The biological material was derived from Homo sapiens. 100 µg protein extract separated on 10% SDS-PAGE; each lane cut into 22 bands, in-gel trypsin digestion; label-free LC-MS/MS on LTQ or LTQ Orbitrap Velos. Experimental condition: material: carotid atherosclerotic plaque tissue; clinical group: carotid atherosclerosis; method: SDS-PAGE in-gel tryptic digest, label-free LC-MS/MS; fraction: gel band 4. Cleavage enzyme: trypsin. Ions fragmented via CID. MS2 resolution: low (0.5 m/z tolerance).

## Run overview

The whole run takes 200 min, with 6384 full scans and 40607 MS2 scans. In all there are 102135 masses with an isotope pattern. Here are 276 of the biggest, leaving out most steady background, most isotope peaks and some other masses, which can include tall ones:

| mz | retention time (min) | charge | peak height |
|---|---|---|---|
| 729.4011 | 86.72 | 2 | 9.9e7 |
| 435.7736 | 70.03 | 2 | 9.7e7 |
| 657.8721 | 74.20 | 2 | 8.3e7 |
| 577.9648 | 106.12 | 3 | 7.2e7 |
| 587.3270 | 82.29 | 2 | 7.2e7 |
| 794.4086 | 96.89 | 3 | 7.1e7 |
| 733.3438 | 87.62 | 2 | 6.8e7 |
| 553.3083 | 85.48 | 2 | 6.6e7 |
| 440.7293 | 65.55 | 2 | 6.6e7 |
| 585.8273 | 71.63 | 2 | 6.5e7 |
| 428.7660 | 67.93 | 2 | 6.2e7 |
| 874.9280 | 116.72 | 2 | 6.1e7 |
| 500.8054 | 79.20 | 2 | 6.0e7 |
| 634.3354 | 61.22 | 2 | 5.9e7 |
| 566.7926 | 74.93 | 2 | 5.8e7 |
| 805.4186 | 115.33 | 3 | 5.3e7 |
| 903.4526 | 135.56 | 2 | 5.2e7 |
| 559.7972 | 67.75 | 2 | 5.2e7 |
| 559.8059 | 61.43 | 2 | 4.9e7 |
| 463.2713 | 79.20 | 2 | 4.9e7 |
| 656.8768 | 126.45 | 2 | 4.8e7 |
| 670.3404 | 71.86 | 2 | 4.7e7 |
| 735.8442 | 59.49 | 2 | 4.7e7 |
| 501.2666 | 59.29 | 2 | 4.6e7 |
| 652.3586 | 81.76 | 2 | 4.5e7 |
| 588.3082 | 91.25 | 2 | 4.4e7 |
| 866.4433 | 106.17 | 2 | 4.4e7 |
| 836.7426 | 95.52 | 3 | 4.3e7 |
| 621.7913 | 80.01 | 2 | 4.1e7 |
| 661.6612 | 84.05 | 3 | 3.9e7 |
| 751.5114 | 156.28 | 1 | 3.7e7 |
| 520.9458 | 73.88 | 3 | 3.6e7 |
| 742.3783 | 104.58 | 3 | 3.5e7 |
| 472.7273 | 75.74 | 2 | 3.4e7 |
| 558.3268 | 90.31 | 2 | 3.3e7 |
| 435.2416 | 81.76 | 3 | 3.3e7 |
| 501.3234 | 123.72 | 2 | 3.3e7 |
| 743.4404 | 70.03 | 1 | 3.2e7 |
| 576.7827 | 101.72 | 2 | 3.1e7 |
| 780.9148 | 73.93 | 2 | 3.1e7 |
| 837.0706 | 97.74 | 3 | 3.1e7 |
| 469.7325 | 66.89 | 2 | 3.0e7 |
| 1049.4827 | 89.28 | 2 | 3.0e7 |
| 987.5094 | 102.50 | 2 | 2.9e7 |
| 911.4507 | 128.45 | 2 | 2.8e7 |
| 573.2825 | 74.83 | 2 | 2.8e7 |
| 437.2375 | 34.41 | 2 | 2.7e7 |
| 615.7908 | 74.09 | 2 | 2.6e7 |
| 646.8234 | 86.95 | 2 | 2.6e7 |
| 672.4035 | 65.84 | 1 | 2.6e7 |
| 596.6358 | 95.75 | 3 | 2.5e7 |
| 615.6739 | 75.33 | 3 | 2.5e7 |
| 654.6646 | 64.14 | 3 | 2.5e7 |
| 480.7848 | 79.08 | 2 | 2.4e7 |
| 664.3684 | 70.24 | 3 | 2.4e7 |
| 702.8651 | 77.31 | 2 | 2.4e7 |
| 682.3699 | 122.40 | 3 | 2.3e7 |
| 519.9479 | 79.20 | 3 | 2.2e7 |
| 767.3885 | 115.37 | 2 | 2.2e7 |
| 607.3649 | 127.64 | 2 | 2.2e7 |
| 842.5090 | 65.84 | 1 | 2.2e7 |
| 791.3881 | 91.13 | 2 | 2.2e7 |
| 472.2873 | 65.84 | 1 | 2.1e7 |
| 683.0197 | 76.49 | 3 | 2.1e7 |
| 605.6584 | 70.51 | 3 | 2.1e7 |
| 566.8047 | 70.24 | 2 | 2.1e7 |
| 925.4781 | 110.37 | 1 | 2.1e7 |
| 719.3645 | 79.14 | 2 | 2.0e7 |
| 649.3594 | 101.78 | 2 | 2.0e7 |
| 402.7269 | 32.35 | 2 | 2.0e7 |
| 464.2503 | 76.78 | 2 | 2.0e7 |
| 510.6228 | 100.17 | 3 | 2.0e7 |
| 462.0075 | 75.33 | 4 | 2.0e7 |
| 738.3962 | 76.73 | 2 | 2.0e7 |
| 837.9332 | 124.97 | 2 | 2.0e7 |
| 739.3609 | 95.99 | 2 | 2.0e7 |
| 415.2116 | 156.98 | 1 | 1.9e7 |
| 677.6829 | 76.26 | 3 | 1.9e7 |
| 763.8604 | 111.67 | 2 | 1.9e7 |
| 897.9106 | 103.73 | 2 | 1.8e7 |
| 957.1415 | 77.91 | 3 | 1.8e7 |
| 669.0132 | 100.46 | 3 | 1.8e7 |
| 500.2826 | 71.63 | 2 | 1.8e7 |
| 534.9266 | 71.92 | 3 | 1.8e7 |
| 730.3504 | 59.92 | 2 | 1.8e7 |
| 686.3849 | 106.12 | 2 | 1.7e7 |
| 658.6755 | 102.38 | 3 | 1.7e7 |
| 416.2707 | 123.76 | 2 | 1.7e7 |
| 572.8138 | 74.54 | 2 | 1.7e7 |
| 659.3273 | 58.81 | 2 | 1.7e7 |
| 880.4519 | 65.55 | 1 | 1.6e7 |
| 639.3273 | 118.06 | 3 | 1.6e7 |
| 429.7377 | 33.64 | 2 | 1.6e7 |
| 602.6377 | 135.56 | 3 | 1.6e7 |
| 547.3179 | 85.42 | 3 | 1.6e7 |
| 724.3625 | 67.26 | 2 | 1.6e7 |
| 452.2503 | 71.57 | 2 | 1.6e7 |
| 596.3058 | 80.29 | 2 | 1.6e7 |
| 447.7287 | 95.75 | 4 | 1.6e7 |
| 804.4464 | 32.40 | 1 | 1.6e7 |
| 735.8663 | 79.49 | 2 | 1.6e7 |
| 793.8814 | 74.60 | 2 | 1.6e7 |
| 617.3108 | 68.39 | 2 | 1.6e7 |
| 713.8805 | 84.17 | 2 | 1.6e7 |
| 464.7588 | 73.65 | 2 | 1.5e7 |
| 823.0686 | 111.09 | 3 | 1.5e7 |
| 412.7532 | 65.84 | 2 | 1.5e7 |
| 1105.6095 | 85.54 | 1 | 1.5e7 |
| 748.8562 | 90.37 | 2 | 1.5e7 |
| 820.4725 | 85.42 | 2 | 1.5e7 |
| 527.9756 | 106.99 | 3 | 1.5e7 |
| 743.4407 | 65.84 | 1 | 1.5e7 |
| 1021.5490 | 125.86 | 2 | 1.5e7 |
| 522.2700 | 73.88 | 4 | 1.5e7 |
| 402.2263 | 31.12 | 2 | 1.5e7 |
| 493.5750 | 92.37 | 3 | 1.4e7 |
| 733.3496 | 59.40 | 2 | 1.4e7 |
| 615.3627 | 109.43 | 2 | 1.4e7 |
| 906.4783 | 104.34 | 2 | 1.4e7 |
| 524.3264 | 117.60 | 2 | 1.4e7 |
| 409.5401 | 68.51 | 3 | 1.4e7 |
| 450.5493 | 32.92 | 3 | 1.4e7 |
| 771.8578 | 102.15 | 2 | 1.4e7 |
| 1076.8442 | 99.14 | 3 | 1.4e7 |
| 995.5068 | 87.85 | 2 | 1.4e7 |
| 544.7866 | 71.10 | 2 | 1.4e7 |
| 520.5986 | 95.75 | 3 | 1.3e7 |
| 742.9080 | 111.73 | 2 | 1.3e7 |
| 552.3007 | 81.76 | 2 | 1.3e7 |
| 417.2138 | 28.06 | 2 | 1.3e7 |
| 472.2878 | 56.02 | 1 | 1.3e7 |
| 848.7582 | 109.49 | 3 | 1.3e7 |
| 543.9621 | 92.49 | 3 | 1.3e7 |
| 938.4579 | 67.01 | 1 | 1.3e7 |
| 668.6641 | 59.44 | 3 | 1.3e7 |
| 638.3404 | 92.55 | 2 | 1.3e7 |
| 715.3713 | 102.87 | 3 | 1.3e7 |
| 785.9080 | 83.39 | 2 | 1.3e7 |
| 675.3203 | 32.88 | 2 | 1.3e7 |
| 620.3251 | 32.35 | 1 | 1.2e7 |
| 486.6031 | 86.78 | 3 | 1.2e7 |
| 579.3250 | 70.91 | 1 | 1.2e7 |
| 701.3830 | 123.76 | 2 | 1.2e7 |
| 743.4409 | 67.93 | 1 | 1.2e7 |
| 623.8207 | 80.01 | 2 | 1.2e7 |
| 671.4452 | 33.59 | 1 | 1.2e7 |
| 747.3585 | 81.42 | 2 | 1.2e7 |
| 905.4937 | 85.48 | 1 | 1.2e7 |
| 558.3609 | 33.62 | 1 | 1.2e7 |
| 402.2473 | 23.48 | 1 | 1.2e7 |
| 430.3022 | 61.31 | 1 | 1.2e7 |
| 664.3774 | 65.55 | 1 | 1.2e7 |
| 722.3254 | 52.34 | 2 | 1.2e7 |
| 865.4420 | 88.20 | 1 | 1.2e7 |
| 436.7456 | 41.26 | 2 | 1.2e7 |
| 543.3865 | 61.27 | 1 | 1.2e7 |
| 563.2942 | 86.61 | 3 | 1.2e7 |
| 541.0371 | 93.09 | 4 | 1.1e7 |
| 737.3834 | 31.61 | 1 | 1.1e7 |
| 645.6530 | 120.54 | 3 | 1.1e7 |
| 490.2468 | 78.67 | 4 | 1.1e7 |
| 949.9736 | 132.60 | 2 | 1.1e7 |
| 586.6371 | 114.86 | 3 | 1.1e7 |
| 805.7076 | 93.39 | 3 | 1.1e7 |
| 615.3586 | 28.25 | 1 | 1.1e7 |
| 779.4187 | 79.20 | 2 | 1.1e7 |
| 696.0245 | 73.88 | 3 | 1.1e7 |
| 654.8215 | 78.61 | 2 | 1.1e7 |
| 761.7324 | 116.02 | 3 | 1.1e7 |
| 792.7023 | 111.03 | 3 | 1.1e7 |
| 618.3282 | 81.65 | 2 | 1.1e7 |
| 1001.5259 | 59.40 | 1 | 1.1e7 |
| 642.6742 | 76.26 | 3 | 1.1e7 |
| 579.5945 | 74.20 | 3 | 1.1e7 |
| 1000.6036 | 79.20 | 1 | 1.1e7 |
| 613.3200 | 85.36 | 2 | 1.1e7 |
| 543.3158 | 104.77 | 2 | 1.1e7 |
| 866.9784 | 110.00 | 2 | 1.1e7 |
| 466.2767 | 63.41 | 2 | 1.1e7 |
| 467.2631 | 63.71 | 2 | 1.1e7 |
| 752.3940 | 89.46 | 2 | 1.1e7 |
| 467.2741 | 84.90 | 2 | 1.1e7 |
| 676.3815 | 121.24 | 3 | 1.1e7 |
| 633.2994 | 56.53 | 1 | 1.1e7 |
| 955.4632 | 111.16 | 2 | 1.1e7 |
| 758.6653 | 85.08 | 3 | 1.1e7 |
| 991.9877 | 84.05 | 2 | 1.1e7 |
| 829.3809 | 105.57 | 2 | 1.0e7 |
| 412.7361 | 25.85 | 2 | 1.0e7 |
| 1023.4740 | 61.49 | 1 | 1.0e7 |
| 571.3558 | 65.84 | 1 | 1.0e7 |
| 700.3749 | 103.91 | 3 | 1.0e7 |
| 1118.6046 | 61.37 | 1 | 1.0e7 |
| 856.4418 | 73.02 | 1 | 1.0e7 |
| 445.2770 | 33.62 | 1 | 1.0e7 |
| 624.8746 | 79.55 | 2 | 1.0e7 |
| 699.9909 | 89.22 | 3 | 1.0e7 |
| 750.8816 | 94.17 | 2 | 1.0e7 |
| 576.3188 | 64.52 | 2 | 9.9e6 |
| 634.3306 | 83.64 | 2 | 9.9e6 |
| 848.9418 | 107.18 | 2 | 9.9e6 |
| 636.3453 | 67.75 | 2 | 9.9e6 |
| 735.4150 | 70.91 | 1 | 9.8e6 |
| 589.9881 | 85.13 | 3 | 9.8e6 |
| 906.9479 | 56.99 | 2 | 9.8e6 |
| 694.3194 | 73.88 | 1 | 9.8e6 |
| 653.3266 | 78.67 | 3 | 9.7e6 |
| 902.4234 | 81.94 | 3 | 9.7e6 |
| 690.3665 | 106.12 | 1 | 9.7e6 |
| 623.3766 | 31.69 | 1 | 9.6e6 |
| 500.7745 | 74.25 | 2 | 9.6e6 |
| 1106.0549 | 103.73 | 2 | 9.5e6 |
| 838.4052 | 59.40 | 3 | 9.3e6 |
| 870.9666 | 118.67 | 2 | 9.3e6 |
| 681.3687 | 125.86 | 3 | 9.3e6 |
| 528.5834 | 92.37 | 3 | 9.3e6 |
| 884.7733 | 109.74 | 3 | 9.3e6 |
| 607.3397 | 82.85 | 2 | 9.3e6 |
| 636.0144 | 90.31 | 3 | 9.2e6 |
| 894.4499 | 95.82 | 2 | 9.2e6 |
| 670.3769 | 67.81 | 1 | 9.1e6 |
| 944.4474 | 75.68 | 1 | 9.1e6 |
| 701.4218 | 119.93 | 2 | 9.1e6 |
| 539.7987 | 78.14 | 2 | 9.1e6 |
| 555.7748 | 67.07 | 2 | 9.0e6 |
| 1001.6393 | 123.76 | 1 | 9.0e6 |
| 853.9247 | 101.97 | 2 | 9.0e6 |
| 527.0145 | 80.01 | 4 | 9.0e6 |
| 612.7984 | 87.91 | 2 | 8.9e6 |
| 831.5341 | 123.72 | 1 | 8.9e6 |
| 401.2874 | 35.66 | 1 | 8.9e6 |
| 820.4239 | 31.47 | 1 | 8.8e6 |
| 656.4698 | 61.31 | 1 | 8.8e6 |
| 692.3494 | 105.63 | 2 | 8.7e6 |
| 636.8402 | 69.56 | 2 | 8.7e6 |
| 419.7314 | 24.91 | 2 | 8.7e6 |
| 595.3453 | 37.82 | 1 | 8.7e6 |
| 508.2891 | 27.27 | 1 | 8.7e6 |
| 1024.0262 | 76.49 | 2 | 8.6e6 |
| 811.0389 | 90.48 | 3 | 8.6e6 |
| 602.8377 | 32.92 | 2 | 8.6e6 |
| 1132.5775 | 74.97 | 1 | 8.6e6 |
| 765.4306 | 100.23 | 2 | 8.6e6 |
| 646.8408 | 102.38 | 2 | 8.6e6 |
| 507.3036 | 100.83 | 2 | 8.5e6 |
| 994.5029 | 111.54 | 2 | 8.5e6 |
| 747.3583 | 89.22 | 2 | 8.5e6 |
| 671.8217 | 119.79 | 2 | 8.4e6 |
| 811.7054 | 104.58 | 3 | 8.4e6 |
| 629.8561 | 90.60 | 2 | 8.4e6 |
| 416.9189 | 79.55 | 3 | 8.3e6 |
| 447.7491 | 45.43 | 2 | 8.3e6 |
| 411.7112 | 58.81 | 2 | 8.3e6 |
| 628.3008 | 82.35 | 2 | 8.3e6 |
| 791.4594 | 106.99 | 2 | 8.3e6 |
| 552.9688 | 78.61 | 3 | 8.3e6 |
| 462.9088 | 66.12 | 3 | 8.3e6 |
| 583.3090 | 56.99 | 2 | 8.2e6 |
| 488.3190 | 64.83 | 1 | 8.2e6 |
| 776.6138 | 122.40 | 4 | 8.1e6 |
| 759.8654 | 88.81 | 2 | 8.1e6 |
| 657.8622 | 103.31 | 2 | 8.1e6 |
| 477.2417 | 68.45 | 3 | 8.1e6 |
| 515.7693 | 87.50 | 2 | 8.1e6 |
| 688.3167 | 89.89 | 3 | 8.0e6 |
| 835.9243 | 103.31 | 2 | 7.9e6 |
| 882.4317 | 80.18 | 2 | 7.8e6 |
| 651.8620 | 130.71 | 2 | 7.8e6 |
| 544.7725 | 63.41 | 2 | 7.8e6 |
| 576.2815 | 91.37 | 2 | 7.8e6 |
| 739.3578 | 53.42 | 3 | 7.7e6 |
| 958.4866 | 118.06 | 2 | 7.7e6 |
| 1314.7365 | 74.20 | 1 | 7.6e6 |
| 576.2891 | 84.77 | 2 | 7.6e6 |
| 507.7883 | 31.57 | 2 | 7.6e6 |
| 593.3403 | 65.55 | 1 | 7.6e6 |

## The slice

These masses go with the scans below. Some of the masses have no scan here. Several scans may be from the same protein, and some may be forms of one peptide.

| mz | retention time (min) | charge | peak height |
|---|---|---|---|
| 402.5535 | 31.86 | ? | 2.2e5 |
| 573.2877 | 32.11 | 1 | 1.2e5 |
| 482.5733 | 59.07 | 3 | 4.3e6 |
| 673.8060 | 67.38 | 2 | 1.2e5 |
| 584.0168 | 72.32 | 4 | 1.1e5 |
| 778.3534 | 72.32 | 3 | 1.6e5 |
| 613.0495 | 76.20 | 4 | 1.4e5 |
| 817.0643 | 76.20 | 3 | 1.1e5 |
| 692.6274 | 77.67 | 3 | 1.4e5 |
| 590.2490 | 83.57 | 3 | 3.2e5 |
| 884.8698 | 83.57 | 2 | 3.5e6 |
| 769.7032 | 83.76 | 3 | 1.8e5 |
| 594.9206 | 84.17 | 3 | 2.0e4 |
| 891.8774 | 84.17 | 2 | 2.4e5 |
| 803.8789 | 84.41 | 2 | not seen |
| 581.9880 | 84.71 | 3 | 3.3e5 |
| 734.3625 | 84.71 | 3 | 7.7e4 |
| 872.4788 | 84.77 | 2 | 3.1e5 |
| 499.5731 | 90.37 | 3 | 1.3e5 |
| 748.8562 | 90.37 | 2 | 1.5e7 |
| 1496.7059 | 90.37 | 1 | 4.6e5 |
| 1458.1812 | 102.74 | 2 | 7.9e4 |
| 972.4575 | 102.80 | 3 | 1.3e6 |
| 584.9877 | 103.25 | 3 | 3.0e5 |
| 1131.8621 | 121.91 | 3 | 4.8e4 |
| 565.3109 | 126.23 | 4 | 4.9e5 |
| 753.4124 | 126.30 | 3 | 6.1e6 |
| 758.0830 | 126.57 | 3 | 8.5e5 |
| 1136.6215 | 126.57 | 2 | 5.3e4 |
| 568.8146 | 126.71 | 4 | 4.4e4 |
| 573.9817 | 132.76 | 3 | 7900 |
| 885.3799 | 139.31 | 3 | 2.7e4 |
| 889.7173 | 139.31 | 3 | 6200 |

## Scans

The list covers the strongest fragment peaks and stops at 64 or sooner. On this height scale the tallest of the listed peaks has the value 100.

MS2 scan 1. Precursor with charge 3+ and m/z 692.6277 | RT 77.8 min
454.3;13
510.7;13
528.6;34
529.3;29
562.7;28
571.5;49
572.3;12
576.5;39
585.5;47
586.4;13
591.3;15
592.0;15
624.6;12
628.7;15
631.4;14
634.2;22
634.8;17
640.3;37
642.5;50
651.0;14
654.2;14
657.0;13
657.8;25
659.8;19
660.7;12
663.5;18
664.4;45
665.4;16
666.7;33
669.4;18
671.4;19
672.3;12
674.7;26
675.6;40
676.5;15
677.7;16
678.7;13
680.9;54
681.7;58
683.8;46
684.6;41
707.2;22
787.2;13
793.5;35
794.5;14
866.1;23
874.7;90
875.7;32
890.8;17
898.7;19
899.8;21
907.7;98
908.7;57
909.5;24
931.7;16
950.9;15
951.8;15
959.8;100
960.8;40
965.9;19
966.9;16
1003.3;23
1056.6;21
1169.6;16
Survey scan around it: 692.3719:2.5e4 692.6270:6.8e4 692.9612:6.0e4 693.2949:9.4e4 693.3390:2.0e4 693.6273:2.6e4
Peptide call: not identified

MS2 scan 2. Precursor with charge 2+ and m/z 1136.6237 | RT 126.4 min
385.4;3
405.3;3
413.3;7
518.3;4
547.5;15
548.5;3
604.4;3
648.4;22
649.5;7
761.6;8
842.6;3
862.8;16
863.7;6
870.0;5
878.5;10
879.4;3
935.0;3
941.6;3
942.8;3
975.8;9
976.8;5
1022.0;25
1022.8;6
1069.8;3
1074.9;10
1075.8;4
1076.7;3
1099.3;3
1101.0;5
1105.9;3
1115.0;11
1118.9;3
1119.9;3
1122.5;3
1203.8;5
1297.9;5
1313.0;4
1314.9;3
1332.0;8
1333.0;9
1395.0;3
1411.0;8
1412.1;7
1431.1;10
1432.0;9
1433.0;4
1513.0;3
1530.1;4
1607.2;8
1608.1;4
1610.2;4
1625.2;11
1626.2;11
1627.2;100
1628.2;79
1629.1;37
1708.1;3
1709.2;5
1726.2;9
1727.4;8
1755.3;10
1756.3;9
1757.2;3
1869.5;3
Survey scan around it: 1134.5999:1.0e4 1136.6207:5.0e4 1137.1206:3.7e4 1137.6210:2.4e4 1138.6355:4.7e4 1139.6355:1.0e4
Peptide call: TE[Methyl]C[Carbamidomethyl]IKPVVQEVLTITPFQR
Estimated confidence: 0.85
Lower-ranked matches: nothing close
From: Complement component C6 (C6, P13671)
Annotation: b3 at 405.3; y4 at 547.5; y4 13C at 548.5; y5 at 648.4; y5 13C at 649.5; y6 at 761.6; b7 at 842.6; y7 at 862.8; y7 13C at 863.7; y15++ at 878.5; b8 at 941.6; y8 at 975.8; y8 13C at 976.8; b9 at 1069.8; y9 at 1074.9; y9 13C at 1075.8; y10 at 1203.8; b11 at 1297.9; y11-NH3 at 1314.9; y11 at 1332.0; b12 at 1411.0; b12 13C at 1412.1; y12 at 1431.1; y12 13C at 1432.0; y13-NH3 at 1513.0; y13 at 1530.1; b14-H2O at 1607.2; y14-NH3 at 1610.2; b14 at 1625.2; b14 13C at 1626.2; y14 at 1627.2; y14 13C at 1628.2; b15-H2O at 1708.1; b15-NH3 at 1709.2; b15 at 1726.2; b15 13C at 1727.4; y15 at 1755.3; y15 13C at 1756.3

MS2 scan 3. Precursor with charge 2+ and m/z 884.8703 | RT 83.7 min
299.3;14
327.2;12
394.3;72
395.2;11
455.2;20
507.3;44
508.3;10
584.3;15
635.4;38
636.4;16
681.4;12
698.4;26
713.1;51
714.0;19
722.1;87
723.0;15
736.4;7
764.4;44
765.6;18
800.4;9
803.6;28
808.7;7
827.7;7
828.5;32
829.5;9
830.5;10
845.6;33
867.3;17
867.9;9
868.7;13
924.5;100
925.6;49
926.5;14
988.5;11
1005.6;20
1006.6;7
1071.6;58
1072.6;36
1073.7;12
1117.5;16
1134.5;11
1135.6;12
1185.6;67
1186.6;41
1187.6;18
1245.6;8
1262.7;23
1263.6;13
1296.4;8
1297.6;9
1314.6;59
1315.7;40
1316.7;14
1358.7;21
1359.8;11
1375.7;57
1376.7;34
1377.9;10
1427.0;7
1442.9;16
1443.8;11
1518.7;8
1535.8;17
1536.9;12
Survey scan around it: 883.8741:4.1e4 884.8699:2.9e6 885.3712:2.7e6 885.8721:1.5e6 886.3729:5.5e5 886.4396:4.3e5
Peptide call: YYQENFC[Carbamidomethyl]EQIC[Carbamidomethyl]SK
Estimated confidence: 0.99
Lower-ranked matches: nothing close
From: Complement component C6 (C6, P13671)
Annotation: a2 at 299.3; b2 at 327.2; y3 at 394.3; y3 13C at 395.2; b3 at 455.2; y4 at 507.3; y4 13C at 508.3; b4 at 584.3; y5 at 635.4; y5 13C at 636.4; b5-NH3 at 681.4; b5 at 698.4; y11++ at 722.1; y6 at 764.4; y6 13C at 765.6; y12++ at 803.6; b6-NH3 at 828.5; b6-NH3 13C at 829.5; y7 at 924.5; y7 13C at 925.6; b7-NH3 at 988.5; b7 at 1005.6; b7 13C at 1006.6; y8 at 1071.6; y8 13C at 1072.6; b8-NH3 at 1117.5; b8 at 1134.5; y9 at 1185.6; y9 13C at 1186.6; b9-NH3 at 1245.6; b9 at 1262.7; b9 13C at 1263.6; y10-NH3 at 1297.6; y10 at 1314.6; y10 13C at 1315.7; b10-NH3 at 1358.7; b10-NH3 13C at 1359.8; b10 at 1375.7; b10 13C at 1376.7; b11-NH3 at 1518.7; b11 at 1535.8; b11 13C at 1536.9

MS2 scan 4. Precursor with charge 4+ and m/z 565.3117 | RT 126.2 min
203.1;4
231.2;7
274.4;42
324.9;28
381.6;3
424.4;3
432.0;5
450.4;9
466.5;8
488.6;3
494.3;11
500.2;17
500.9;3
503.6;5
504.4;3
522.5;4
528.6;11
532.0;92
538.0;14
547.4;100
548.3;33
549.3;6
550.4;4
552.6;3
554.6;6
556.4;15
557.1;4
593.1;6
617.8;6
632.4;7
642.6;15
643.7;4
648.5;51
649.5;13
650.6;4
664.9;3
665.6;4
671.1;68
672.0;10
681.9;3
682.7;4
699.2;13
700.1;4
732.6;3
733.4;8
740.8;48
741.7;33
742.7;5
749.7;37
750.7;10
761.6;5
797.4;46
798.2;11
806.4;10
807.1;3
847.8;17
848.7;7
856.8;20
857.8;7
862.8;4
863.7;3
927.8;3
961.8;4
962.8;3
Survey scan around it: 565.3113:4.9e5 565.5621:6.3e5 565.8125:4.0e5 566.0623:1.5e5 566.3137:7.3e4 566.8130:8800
Relative to scan 2, this peptide measures about 14.02 Da lighter. The peaks in common include that scan's y4, y5 and y6.
Peptide call: TEC[Carbamidomethyl]IKPVVQEVLTITPFQR
Estimated confidence: 0.99
Lower-ranked matches: nothing close
From: Complement component C6 (C6, P13671)
Annotation: a2 at 203.1; b2 at 231.2; y4++ at 274.4; y5++ at 324.9; y3 at 450.4; b9++ at 528.6; y9++ at 538.0; y4 at 547.4; y4 13C at 548.3; b5 at 632.4; b11++ at 642.6; y5 at 648.5; y5 13C at 649.5; b12++ at 699.2; b13++ at 749.7; y6 at 761.6; b14++ at 806.4; b15-H2O++ or b15-NH3++ at 847.8; b15++ at 856.8

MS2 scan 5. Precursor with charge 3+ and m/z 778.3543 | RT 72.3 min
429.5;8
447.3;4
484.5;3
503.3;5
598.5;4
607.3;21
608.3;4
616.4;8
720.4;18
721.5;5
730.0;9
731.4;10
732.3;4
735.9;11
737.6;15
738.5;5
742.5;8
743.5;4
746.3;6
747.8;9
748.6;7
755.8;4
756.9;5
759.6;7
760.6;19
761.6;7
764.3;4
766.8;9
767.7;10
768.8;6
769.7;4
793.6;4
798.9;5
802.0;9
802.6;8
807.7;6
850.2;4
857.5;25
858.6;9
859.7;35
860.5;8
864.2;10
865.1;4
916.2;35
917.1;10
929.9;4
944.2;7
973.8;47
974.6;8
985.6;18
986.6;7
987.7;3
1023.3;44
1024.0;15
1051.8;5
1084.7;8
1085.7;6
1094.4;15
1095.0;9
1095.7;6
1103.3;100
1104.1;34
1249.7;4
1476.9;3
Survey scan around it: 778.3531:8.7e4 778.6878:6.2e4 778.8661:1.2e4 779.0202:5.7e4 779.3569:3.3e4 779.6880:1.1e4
Peptide call: KC[Carbamidomethyl]VDIDEC[Carbamidomethyl]TQVQHLC[Carbamidomethyl]SQGR
Estimated confidence: 0.99
Lower-ranked matches: nothing close
From: Latent-transforming growth factor beta-binding protein 1 (LTBP1, Q14766)
Annotation: y7++ at 429.5; y4 at 447.3; b4 at 503.3; y5 at 607.3; y5 13C at 608.3; b5 at 616.4; y6 at 720.4; y6 13C at 721.5; b12-H2O++ or y18-H2O+++ at 730.0; b6 at 731.4; b6 13C at 732.3; y18+++ at 735.9; y12++ at 737.6; y13++ at 802.0; b13++ at 807.7; y7 at 857.5; y7 13C at 858.6; y14++ at 859.7; b14++ at 864.2; y15++ at 916.2; b15++ at 944.2; y16++ at 973.8; y8 at 985.6; y8 13C at 986.6; y17++ at 1023.3; y9 at 1084.7; y9 13C at 1085.7; y18++ at 1103.3; b10 at 1249.7

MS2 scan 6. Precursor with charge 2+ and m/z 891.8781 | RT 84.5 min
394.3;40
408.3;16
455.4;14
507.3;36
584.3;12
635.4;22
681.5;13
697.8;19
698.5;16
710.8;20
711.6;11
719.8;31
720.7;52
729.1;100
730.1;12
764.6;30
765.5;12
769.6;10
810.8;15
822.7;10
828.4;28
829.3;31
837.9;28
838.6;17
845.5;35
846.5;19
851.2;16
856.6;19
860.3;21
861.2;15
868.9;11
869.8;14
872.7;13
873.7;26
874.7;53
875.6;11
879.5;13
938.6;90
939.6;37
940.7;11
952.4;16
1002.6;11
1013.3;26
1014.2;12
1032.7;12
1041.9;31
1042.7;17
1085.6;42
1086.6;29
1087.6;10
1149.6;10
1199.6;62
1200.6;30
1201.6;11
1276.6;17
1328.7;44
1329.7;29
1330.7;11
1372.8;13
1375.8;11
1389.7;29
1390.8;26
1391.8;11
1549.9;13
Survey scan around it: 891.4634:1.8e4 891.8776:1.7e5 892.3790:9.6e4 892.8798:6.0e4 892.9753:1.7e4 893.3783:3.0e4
Against scan 3, this peptide measures about 14.02 Da heavier. Shared peaks include that scan's b3, b4, b5, y3, y4, y5 and y6. Shifted by that mass: scan 3's b9 to 1276.6, b10 to 1389.7, b11 to 1549.9, y7 to 938.6, y8 to 1085.6.
Peptide call: YYQENFC[Propionamide]EQIC[Carbamidomethyl]SK
Estimated confidence: 0.90
Lower-ranked matches: nothing close
From: Complement component C6 (C6, P13671)
Annotation: y3 at 394.3; b3 at 455.4; y4 at 507.3; b4 at 584.3; y5 at 635.4; b5-NH3 at 681.5; b5 at 698.5; y11++ at 729.1; y6 at 764.6; y6 13C at 765.5; b6-NH3 at 828.4; b6 at 845.5; b6 13C at 846.5; y7 at 938.6; y7 13C at 939.6; y8 at 1085.6; y8 13C at 1086.6; y9 at 1199.6; y9 13C at 1200.6; b9 at 1276.6; y10 at 1328.7; y10 13C at 1329.7; b10 at 1389.7; b10 13C at 1390.8; b11 at 1549.9

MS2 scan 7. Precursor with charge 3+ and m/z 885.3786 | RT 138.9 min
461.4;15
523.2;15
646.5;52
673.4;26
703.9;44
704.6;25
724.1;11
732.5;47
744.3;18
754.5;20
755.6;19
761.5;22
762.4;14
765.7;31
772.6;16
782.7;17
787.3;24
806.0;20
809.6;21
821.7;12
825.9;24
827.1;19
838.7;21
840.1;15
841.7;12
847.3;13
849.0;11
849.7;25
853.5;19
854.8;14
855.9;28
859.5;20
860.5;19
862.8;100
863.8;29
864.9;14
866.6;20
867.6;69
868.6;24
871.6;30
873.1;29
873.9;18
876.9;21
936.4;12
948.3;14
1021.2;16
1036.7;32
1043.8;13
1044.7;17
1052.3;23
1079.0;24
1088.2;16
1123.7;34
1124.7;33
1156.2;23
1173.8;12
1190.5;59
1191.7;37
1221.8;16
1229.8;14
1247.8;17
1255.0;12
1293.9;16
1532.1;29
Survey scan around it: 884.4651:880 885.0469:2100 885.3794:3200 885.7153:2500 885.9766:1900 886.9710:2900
Peptide call: C[Carbamidomethyl]PINC[Carbamidomethyl]LLGDFGPWSDC[Carbamidomethyl]DPC[Carbamidomethyl]IEK picked at isotope +1
Estimated confidence: 0.90
Lower-ranked matches: nothing close
From: Complement component C6 (C6, P13671)
Annotation: y7++ at 461.4; y5 at 646.5; y11++ at 703.9; y12++ at 732.5; y6 at 761.5; y6 13C at 762.4; b13++ at 765.7; y13++ at 806.0; b14++ at 809.6; b7-H2O at 853.5; b7 at 871.6; y8 at 1036.7; b9 at 1043.8; y9 at 1123.7; b11 at 1247.8

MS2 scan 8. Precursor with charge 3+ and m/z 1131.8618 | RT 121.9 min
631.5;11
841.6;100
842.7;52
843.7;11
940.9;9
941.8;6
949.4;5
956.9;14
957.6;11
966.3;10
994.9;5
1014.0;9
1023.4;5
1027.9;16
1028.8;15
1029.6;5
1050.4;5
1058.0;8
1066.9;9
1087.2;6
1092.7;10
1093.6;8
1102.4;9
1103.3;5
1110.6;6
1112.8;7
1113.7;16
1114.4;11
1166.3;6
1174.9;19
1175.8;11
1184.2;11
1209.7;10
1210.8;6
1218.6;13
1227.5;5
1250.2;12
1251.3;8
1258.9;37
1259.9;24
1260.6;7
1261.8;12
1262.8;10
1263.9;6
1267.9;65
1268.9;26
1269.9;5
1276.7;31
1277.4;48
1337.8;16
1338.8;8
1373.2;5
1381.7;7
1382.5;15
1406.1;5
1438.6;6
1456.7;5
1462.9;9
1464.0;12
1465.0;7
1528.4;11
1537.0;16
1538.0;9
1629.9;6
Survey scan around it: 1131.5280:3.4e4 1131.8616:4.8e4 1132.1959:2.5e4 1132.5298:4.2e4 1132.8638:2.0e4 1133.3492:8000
Peptide call: DLTSLGHNENQQGSFSSQ[Deamidated]GGSSFSVPIFYSSK
Estimated confidence: 0.30
Lower-ranked matches: DLTSLGHNEN[Deamidated]QQGSFSSQGGSSFSVPIFYSSK [0.15]; DLTSLGHN[Deamidated]ENQQGSFSSQGGSSFSVPIFYSSK [0.10]; DLTSLGHNENQQ[Deamidated]GSFSSQGGSSFSVPIFYSSK [0.10]
The fragments leave the site open.
From: Complement component C6 (C6, P13671), if the peptide is right
Annotation, assuming the first: y5 at 631.5; y7 at 841.6; y7 13C at 842.7; b22++ at 1110.6; y10 at 1174.9; y10 13C at 1175.8; b23++ at 1184.2; b11 at 1209.7; b11 13C at 1210.8; y11 at 1261.8; y11 13C at 1262.8; b25++ at 1277.4; b12 at 1337.8; b12 13C at 1338.8; b27++ at 1382.5; y14 at 1462.9; b29-H2O++ at 1528.4

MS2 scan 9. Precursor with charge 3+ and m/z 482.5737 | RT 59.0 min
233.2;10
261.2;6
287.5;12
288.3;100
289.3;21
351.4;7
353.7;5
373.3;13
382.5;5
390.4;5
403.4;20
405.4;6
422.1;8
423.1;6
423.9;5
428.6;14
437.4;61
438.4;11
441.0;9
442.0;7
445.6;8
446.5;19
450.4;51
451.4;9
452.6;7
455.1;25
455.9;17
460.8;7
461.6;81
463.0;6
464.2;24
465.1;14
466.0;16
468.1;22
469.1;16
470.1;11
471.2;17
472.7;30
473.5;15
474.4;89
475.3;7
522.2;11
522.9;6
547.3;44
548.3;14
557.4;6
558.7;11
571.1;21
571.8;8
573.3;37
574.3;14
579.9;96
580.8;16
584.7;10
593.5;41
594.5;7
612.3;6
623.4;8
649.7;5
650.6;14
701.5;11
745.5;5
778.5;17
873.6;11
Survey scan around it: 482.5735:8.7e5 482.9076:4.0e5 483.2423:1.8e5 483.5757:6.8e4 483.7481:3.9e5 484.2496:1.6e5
Peptide call: TWGDLGAAAGGGTPSK
Estimated confidence: 0.45
Lower-ranked matches: nothing close
From: cAMP-dependent protein kinase type II-beta regulatory subunit (PRKAR2B, P31323), if the peptide is right
Annotation: b2 at 288.3; y9++ at 373.3; y11++ at 437.4; b10++ at 450.4; b13++ at 558.7; b5 at 573.3; b5 13C at 574.3; y14++ at 579.9; b6-H2O at 612.3; b15++ at 650.6; b7 at 701.5; y9 at 745.5; y11 at 873.6

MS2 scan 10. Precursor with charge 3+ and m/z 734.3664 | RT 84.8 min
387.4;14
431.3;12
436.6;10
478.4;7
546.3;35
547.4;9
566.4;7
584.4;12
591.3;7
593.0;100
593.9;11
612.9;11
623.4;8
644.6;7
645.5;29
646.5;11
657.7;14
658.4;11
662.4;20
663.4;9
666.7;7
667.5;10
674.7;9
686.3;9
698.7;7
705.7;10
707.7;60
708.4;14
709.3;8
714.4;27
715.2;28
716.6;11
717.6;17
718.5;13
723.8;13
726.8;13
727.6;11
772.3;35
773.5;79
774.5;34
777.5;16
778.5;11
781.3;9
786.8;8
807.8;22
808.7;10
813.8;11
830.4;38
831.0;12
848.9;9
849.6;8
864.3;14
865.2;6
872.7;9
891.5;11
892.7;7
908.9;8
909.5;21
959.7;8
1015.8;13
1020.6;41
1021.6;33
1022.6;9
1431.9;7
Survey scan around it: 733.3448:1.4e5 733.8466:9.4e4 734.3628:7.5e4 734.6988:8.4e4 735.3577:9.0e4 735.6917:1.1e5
Peptide call: GEPGPAGPQGAPGPAGEEGKR[Deamidated]GAR
Estimated confidence: 0.15
Lower-ranked matches: EEQKGLSSPLAGEGRAGGNSEK [0.15]
Another sequence also explains some of the peaks.
From: Collagen alpha-1(II) chain (COL2A1, P02458), if the peptide is right
Annotation, assuming the first: y17+++ at 546.3; b7 at 566.4; y12-H2O++ at 584.4; y12++ at 593.0; y6 at 645.5; y6 13C at 646.5; b17++ at 714.4; b9-H2O at 773.5; b19++ at 807.8; b10-H2O at 830.4; a11 at 891.5; y21++ at 959.7

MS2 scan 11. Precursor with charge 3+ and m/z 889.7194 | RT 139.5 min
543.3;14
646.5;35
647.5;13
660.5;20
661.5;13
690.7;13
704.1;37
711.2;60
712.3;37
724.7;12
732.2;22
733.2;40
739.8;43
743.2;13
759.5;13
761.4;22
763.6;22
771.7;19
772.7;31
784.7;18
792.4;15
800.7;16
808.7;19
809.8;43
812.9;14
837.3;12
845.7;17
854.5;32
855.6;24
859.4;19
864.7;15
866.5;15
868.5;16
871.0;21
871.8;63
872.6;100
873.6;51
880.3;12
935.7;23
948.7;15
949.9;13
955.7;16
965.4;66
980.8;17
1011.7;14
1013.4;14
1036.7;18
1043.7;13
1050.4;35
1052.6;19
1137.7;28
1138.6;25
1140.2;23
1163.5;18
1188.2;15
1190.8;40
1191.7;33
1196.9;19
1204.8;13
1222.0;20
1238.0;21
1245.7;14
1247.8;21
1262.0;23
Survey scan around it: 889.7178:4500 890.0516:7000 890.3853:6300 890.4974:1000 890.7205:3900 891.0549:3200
Peptide call: C[Carbamidomethyl]PINC[Carbamidomethyl]LLGDFGPWSDC[Propionamide]DPC[Carbamidomethyl]IEK
Estimated confidence: 0.75
Lower-ranked matches: nothing close
From: Complement component C6 (C6, P13671), if the peptide is right
Annotation: y5 at 646.5; y5 13C at 647.5; y11++ at 711.2; y6 at 761.4; b14++ at 809.8; b7 at 871.8; y7 at 935.7; y16++ at 955.7; b17++ at 1011.7; b9 at 1043.7; y8 at 1050.4; y9 at 1137.7; y9 13C at 1138.6; b19++ or y19-H2O++ at 1140.2; b10 at 1190.8; b10 13C at 1191.7; b20++ or y20-H2O++ at 1196.9; b11 at 1247.8

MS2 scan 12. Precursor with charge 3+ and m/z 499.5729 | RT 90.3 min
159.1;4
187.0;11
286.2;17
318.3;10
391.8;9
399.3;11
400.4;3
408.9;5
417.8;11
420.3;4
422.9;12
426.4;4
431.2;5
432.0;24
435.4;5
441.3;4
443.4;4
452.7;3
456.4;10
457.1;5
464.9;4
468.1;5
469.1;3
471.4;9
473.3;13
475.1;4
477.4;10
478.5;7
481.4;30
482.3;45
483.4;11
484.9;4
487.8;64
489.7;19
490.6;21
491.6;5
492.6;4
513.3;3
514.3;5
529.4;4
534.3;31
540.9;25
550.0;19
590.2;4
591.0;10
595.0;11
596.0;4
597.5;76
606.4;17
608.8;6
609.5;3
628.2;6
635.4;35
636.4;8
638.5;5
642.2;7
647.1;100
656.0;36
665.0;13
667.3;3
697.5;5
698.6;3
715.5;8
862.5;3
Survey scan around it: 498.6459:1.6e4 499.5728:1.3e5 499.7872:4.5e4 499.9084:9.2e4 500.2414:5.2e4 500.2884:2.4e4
Peptide call: GEVLDNSFTGGIC[Carbamidomethyl]K
Estimated confidence: 0.99
Lower-ranked matches: nothing close
From: Complement component C6 (C6, P13671)
Annotation: a2 at 159.1; b2 at 187.0; b3 at 286.2; y6++ at 318.3; y7++ at 391.8; b4 at 399.3; b4 13C at 400.4; y3 at 420.3; b8-H2O++ at 422.9; b8++ at 432.0; y8++ at 435.4; b9-H2O++ at 473.3; y4 at 477.4; b9++ at 482.3; b5 at 514.3; y5 at 534.3; y10-H2O++ at 540.9; y10++ at 550.0; y11-H2O++ at 597.5; y11++ at 606.4; y6 at 635.4; y6 13C at 636.4; y12-H2O++ at 647.1; y12++ at 656.0; b7 at 715.5; b8 at 862.5

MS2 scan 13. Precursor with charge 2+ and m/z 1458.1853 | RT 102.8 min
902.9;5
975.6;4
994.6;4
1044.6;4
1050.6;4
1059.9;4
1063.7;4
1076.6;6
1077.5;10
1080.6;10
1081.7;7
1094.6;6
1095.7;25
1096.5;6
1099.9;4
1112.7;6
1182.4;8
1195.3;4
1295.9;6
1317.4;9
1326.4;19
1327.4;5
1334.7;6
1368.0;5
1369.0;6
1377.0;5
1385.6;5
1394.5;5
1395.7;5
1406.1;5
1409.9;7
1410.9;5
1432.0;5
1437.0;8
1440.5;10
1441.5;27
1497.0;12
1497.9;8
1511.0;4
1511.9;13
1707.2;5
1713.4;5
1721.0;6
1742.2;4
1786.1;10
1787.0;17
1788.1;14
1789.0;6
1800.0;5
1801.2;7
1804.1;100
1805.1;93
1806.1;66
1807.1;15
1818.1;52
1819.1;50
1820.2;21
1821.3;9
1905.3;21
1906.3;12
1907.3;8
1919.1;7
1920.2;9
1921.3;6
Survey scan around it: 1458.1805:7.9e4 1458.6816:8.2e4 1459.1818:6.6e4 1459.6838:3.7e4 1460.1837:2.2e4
Peptide call: unassigned

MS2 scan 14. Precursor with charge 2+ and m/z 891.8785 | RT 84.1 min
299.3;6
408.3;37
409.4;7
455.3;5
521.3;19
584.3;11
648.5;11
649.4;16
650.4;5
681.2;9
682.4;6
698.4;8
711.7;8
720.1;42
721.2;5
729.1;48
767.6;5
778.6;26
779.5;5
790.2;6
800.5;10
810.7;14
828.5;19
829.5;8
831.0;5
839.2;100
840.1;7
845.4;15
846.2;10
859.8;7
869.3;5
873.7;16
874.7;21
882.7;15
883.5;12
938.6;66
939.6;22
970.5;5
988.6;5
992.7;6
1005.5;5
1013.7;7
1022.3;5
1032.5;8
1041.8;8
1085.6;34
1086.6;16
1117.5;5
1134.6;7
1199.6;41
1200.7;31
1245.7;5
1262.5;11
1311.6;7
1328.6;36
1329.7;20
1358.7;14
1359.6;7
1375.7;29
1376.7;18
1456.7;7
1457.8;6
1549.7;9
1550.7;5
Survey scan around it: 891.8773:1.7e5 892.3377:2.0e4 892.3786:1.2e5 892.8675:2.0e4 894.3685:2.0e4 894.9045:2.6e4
Same precursor as scan 6 and at about the same time. A modification may sit on another residue here, which would move the fragments between the two sites. Recurring here: scan 6's b5, b6, b11, y7, y8, y9, y10 and y11++.
Peptide call: YYQENFC[Carbamidomethyl]EQIC[Propionamide]SK
Estimated confidence: 0.90
Lower-ranked matches: nothing close
From: Complement component C6 (C6, P13671)
Annotation: a2 at 299.3; y3 at 408.3; y3 13C at 409.4; b3 at 455.3; y4 at 521.3; b4 at 584.3; y5 at 649.4; y5 13C at 650.4; b5-NH3 at 681.2; b5 at 698.4; y11-H2O++ at 720.1; y11++ at 729.1; y6 at 778.6; y6 13C at 779.5; y12++ at 810.7; b6-NH3 at 828.5; b6-NH3 13C at 829.5; b6 at 845.4; b6 13C at 846.2; y7 at 938.6; y7 13C at 939.6; b7-NH3 at 988.6; b7 at 1005.5; y8 at 1085.6; y8 13C at 1086.6; b8-NH3 at 1117.5; b8 at 1134.6; y9 at 1199.6; y9 13C at 1200.7; b9-NH3 at 1245.7; b9 at 1262.5; y10-NH3 at 1311.6; y10 at 1328.6; y10 13C at 1329.7; b10-NH3 at 1358.7; b10-NH3 13C at 1359.6; b10 at 1375.7; b10 13C at 1376.7; y11 at 1456.7; y11 13C at 1457.8; b11 at 1549.7; b11 13C at 1550.7

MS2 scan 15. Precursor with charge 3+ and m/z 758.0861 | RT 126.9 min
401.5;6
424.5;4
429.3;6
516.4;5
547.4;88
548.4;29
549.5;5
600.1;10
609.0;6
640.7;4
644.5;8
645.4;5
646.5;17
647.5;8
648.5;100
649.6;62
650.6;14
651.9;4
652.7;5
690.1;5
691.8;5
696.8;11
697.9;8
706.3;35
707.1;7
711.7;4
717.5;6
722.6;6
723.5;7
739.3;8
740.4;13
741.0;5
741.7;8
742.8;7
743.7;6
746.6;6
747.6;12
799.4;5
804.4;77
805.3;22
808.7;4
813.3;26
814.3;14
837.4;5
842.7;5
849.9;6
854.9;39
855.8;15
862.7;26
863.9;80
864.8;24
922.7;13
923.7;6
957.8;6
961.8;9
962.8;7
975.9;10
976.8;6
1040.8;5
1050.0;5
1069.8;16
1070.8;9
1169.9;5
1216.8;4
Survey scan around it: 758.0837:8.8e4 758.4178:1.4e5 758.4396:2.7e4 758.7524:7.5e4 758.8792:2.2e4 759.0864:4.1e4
The same neutral mass as scan 2, in a different charge state and at about the same time. Shared peaks include scan 2's b7, b9, y4, y5, y7 and y8.
Peptide call: TE[Methyl]C[Carbamidomethyl]IKPVVQEVLTITPFQR
Estimated confidence: 0.65
Lower-ranked matches: TEC[Carbamidomethyl]IK[Methyl]PVVQEVLTITPFQR [0.20]
The fragments leave the site open.
From: Complement component C6 (C6, P13671)
Annotation, assuming the first: y4 at 547.4; y4 13C at 548.4; b10++ at 600.1; b5 at 646.5; b5 13C at 647.5; y5 at 648.5; b12++ at 706.3; b13-H2O++ at 747.6; b14-H2O++ at 804.4; b14++ at 813.3; b7 at 842.7; b15-H2O++ at 854.9; y7 at 862.7; b15++ at 863.9; y8-H2O at 957.8; y8 at 975.9; y8 13C at 976.8; b18++ at 1050.0; b9 at 1069.8; b9 13C at 1070.8

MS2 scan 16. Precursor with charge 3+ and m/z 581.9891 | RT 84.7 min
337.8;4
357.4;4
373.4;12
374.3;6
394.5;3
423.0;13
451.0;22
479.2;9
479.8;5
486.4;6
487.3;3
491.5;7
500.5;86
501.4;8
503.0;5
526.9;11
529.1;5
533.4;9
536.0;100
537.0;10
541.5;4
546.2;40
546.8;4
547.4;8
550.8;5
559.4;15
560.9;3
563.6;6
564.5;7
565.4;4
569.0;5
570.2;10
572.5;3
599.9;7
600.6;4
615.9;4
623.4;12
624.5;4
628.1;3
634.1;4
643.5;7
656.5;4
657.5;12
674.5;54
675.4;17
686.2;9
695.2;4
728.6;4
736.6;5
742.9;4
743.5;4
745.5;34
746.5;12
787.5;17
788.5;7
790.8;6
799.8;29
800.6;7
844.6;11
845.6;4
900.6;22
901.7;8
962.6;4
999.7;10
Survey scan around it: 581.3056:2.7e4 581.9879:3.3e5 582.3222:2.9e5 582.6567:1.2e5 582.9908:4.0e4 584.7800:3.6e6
Peptide call: DLKETTVLVAQN[Deamidated]GNIK
Estimated confidence: 0.95
Lower-ranked matches: nothing close
From: Versican core protein (VCAN, P13611)
Annotation: y7++ at 373.4; y8++ at 423.0; b8++ at 451.0; y9++ at 479.2; b4 at 486.4; b9++ at 500.5; b10-H2O++ at 526.9; b10++ at 536.0; a5 at 559.4; b12++ or y6-NH3 at 657.5; y6 at 674.5; y6 13C at 675.4; b13++ at 686.2; y7 at 745.5; y7 13C at 746.5; b7 at 787.5; b7 13C at 788.5; b15++ at 799.8; y8 at 844.6; y8 13C at 845.6; b8 at 900.6; b8 13C at 901.7; b9 at 999.7

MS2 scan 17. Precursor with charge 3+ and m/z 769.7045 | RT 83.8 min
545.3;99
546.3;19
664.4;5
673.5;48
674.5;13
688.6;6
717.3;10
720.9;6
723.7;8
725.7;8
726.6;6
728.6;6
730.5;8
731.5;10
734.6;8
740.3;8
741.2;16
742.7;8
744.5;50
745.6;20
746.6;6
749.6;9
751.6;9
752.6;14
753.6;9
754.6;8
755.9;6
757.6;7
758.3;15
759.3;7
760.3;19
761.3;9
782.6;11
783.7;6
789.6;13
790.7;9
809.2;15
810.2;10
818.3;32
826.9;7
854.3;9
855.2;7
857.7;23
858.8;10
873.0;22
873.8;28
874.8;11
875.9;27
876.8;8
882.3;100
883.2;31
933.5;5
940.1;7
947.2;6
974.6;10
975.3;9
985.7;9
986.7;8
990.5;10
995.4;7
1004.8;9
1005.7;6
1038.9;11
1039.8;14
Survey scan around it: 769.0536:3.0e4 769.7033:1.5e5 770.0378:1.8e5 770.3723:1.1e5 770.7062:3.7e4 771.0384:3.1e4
Peptide call: TEEAEKTPVGSC[Propionamide]FLAQPESGR
Estimated confidence: 0.70
Lower-ranked matches: nothing close
From: Integrin alpha-IIb (ITGA2B, P08514), if the peptide is right
Annotation: y5 at 545.3; y5 13C at 546.3; y6 at 673.5; y6 13C at 674.5; b6 at 688.6; y7 at 744.5; y7 13C at 745.6; y14++ at 760.3; b14++ at 782.6; b7 at 789.6; b15++ at 818.3; y8 at 857.7; y8 13C at 858.8; b16++ at 882.3; y18++ at 974.6; b9 at 985.7; y9 at 1004.8; y9 13C at 1005.7; b19++ or y19++ at 1038.9

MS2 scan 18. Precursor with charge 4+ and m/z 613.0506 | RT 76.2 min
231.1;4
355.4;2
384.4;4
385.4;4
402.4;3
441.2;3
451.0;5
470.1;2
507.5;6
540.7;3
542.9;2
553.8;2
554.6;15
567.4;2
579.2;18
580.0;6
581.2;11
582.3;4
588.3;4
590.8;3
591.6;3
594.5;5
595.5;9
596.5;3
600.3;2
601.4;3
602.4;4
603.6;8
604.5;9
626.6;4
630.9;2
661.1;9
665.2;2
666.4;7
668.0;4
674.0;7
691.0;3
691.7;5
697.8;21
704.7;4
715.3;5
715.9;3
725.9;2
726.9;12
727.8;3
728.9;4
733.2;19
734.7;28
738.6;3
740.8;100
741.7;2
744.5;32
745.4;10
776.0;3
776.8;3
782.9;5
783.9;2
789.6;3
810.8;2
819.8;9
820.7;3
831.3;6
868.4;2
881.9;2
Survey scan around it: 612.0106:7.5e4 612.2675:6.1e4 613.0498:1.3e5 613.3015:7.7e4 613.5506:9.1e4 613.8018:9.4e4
Peptide call: TEEAEKTPVGSC[Carbamidomethyl]FLAQPESGRR
Estimated confidence: 0.99
Lower-ranked matches: nothing close
From: Integrin alpha-IIb (ITGA2B, P08514)
Annotation: b2 at 231.1; y15+++ at 554.6; y10++ at 581.2; y5 at 604.5; y11++ at 661.1; y19+++ at 697.8; y13++ at 733.2; y20+++ at 740.8

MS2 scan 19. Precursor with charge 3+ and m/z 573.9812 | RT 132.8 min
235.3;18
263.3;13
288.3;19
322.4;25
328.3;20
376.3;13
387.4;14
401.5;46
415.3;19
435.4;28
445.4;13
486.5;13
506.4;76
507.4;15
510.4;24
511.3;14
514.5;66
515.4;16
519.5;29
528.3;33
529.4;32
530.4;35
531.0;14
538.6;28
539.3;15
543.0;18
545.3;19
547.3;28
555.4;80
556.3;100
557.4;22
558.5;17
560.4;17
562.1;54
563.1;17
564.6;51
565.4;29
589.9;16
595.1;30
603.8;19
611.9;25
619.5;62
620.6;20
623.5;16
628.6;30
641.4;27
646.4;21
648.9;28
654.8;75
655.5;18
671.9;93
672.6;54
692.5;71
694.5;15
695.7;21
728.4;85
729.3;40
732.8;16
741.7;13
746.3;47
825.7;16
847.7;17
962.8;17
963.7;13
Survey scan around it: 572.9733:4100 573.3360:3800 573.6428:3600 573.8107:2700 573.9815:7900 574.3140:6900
Peptide call: N[Deamidated]NTEDKLYNLLLLR
Estimated confidence: 0.40
Lower-ranked matches: NN[Deamidated]TEDKLYNLLLLR [0.30]; NNTEDKLYN[Deamidated]LLLLR [0.15]
The fragments leave the site open.
From: Ubiquitin carboxyl-terminal hydrolase 15 (USP15, Q9Y4E8)
Annotation, assuming the first: y2 at 288.3; y3 at 401.5; y4 at 514.5; y4 13C at 515.4; b9++ at 547.3; b10++ at 603.8; y11++ at 695.7; y12++ at 746.3

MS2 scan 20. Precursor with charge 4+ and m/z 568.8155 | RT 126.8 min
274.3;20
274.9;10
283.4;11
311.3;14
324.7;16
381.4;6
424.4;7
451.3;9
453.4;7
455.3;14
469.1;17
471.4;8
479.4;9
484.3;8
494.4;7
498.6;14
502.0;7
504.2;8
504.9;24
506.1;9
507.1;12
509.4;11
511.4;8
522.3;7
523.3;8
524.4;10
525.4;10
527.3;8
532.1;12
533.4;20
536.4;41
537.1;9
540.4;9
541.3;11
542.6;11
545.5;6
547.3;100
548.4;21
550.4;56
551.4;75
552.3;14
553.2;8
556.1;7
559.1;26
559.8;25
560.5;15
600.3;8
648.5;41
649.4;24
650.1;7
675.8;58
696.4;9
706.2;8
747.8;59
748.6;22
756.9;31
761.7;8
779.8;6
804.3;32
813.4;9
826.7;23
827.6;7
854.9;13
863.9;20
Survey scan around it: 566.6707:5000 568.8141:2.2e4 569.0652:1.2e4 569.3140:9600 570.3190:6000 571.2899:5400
Peptide call: TEC[Carbamidomethyl]IKPVVQE[Methyl]VLTITPFQR
Estimated confidence: 0.15
Lower-ranked matches: TEC[Carbamidomethyl]IK[Methyl]PVVQEVLTITPFQR [0.10]; TE[Methyl]C[Carbamidomethyl]IKPVVQEVLTITPFQR [0.10]
The fragments leave the site open.
From: Complement component C6 (C6, P13671), if the peptide is right
Annotation, assuming the first: y4++ at 274.3; y6++ at 381.4; b4 at 504.2; y4 at 547.3; y4 13C at 548.4; y5 at 648.5; b12++ at 706.2

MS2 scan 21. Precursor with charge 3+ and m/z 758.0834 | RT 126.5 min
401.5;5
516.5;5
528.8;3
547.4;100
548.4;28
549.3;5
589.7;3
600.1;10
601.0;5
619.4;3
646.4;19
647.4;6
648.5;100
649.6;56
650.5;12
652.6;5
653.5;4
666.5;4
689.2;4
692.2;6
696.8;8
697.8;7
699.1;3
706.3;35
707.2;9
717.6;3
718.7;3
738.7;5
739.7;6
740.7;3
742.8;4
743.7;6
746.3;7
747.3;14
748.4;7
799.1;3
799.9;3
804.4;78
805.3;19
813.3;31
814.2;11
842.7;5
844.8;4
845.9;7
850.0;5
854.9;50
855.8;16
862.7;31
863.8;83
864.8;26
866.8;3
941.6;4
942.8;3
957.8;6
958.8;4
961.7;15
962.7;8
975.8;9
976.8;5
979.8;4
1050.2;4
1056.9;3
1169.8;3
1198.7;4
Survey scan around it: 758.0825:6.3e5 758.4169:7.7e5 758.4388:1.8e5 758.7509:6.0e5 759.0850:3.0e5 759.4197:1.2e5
Compared with scan 4, the neutral mass is about 14.01 Da heavier. Shared peaks include that scan's y4 and y5. Shifted by that mass, divided by the ion's charge: scan 4's b5 to 646.4, b12++ to 706.3, b14++ to 813.3, b15++ to 863.8.
Peptide call: TEC[Propionamide]IKPVVQEVLTITPFQR
Estimated confidence: 0.70
Lower-ranked matches: nothing close
From: Complement component C6 (C6, P13671), if the peptide is right
Annotation: y4 at 547.4; y4 13C at 548.4; b10++ at 600.1; b5 at 646.4; b5 13C at 647.4; y5 at 648.5; y11++ at 666.5; b12++ at 706.3; b14++ at 813.3; b15-H2O++ at 854.9; y7 at 862.7; b15++ at 863.8; b8 at 941.6; y8 at 975.8; y8 13C at 976.8; b10 at 1198.7

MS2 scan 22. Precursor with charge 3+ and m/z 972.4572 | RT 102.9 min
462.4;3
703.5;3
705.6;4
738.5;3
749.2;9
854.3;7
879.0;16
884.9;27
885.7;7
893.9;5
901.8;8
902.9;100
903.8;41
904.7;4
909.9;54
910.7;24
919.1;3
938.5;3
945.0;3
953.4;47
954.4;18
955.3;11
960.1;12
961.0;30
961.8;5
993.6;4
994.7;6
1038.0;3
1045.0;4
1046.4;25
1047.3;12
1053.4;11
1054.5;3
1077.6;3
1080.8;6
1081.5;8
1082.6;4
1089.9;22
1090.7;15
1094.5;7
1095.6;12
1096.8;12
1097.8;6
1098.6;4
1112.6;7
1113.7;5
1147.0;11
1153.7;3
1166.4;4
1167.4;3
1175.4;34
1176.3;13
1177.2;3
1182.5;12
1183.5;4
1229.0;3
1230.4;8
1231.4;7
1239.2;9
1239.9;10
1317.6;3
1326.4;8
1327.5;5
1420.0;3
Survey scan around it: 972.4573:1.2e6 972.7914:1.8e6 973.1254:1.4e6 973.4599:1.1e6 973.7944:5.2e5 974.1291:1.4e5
Peptide call: YTC[Propionamide]QGNSWTPPISNSLTC[Carbamidomethyl]EKDTLTK
Estimated confidence: 0.70
Lower-ranked matches: nothing close
From: Complement component C6 (C6, P13671), if the peptide is right
Annotation: y4 at 462.4; b6 at 738.5; y13++ at 749.2; y16++ at 902.9; y17++ at 953.4; y8 at 994.7; y18++ at 1046.4; y9-H2O at 1077.6; y19++ at 1089.9; b9-H2O at 1094.5; y9 at 1095.6; b9 at 1112.6; b9 13C at 1113.7; y20++ at 1147.0; y21++ at 1175.4; y22++ at 1239.2; y23++ at 1326.4

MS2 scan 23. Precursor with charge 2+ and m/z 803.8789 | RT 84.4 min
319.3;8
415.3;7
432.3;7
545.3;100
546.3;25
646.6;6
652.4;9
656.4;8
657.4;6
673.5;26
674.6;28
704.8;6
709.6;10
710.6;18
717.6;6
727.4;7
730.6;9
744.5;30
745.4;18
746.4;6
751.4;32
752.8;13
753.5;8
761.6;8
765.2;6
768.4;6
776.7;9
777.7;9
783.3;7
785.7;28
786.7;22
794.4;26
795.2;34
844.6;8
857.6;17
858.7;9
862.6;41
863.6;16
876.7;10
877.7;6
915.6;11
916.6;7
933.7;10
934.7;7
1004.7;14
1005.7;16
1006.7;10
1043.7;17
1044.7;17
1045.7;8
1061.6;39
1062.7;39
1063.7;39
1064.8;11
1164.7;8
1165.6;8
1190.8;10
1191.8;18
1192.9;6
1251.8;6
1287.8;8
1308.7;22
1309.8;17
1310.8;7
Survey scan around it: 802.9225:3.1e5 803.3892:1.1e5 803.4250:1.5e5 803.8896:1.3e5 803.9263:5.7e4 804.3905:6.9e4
Peptide call: TPVGSC[Carbamidomethyl]FLAQPESGR picked at isotope +1
Estimated confidence: 0.70
Lower-ranked matches: TPVGSC[Carbamidomethyl]FLAQ[Deamidated]PESGR [0.15]
The extra dalton could be deamidation or an isotope peak.
From: Integrin alpha-IIb (ITGA2B, P08514)
Annotation, assuming the first: y3 at 319.3; y5 at 545.3; y5 13C at 546.3; y6-NH3 at 656.4; y6 at 673.5; y7-NH3 at 727.4; y7 at 744.5; y7 13C at 745.4; precursor-H2O++ at 794.4; b8-H2O at 844.6; y8 at 857.6; y8 13C at 858.7; b8 at 862.6; b8 13C at 863.6; b9-H2O at 915.6; b9-H2O 13C at 916.6; b9 at 933.7; b9 13C at 934.7; y9 at 1004.7; b10-H2O at 1043.7; b10 at 1061.6; y10 at 1164.7; y11 at 1251.8; b12 at 1287.8; y12 at 1308.7; y12 13C at 1309.8

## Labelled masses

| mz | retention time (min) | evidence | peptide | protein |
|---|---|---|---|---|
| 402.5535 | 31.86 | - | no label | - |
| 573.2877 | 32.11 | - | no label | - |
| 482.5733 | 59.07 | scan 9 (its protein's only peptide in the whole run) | TWGDLGAAAGGGTPSK (only a guess) | PRKAR2B, if the peptide is right (rests on one peptide) |
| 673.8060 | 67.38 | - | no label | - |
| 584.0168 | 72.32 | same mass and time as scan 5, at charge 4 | KC[Carbamidomethyl]VDIDEC[Carbamidomethyl]TQVQHLC[Carbamidomethyl]SQGR | LTBP1 |
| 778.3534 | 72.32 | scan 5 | KC[Carbamidomethyl]VDIDEC[Carbamidomethyl]TQVQHLC[Carbamidomethyl]SQGR | LTBP1 |
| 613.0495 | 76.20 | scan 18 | TEEAEKTPVGSC[Carbamidomethyl]FLAQPESGRR | ITGA2B |
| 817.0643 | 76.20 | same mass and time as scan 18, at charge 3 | TEEAEKTPVGSC[Carbamidomethyl]FLAQPESGRR | ITGA2B |
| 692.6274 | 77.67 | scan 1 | no label | - |
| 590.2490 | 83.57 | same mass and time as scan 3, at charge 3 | YYQENFC[Carbamidomethyl]EQIC[Carbamidomethyl]SK | C6 |
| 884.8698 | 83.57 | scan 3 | YYQENFC[Carbamidomethyl]EQIC[Carbamidomethyl]SK | C6 |
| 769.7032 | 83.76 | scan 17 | TEEAEKTPVGSC[Propionamide]FLAQPESGR (uncertain) | ITGA2B, if the peptide is right |
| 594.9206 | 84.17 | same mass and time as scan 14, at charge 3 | YYQENFC[Carbamidomethyl]EQIC[Propionamide]SK | C6 |
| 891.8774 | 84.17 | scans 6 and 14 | YYQENFC[Propionamide]EQIC[Carbamidomethyl]SK | C6 |
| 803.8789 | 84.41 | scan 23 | TPVGSC[Carbamidomethyl]FLAQPESGR picked at isotope +1 (uncertain) | ITGA2B |
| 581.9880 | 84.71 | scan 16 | DLKETTVLVAQN[Deamidated]GNIK | VCAN |
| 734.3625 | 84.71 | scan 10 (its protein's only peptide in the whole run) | GEPGPAGPQGAPGPAGEEGKR[Deamidated]GAR (only a guess) | COL2A1, if the peptide is right (rests on one peptide) |
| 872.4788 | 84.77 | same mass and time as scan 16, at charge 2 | DLKETTVLVAQN[Deamidated]GNIK | VCAN |
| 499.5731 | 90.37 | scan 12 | GEVLDNSFTGGIC[Carbamidomethyl]K | C6 |
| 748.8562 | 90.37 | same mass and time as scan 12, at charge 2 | GEVLDNSFTGGIC[Carbamidomethyl]K | C6 |
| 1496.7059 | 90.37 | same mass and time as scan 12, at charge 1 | GEVLDNSFTGGIC[Carbamidomethyl]K | C6 |
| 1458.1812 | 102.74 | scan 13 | no label | - |
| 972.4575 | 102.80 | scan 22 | YTC[Propionamide]QGNSWTPPISNSLTC[Carbamidomethyl]EKDTLTK (uncertain) | C6, if the peptide is right |
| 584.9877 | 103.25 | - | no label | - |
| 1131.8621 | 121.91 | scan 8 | DLTSLGHNENQQGSFSSQ[Deamidated]GGSSFSVPIFYSSK (only a guess) | C6, if the peptide is right |
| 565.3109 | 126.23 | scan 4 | TEC[Carbamidomethyl]IKPVVQEVLTITPFQR | C6 |
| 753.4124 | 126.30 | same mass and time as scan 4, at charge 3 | TEC[Carbamidomethyl]IKPVVQEVLTITPFQR | C6 |
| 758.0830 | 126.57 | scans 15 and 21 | TEC[Propionamide]IKPVVQEVLTITPFQR (uncertain) | C6, if the peptide is right |
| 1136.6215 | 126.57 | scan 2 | TE[Methyl]C[Carbamidomethyl]IKPVVQEVLTITPFQR | C6 |
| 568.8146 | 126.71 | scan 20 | TEC[Carbamidomethyl]IKPVVQE[Methyl]VLTITPFQR (only a guess) | C6, if the peptide is right |
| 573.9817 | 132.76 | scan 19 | N[Deamidated]NTEDKLYNLLLLR (site uncertain) | USP15 |
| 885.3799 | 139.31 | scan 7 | C[Carbamidomethyl]PINC[Carbamidomethyl]LLGDFGPWSDC[Carbamidomethyl]DPC[Carbamidomethyl]IEK picked at isotope +1 | C6 |
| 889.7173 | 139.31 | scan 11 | C[Carbamidomethyl]PINC[Carbamidomethyl]LLGDFGPWSDC[Propionamide]DPC[Carbamidomethyl]IEK (uncertain) | C6, if the peptide is right |

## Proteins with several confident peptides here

- Scans 2, 3, 4, 6, 7, 12, 14 and 15: 4 peptides of Complement component C6 (C6, P13671). These scans cover residues 55-67, 78-99, 206-219 and 702-720 of its 934 residues. Scans 8, 11, 20, 21 and 22 may belong here too.
- Scans 18 and 23: 2 peptides of Integrin alpha-IIb (ITGA2B, P08514). These scans cover residues 150-171 of its 1039 residues. Scan 17 may belong here too.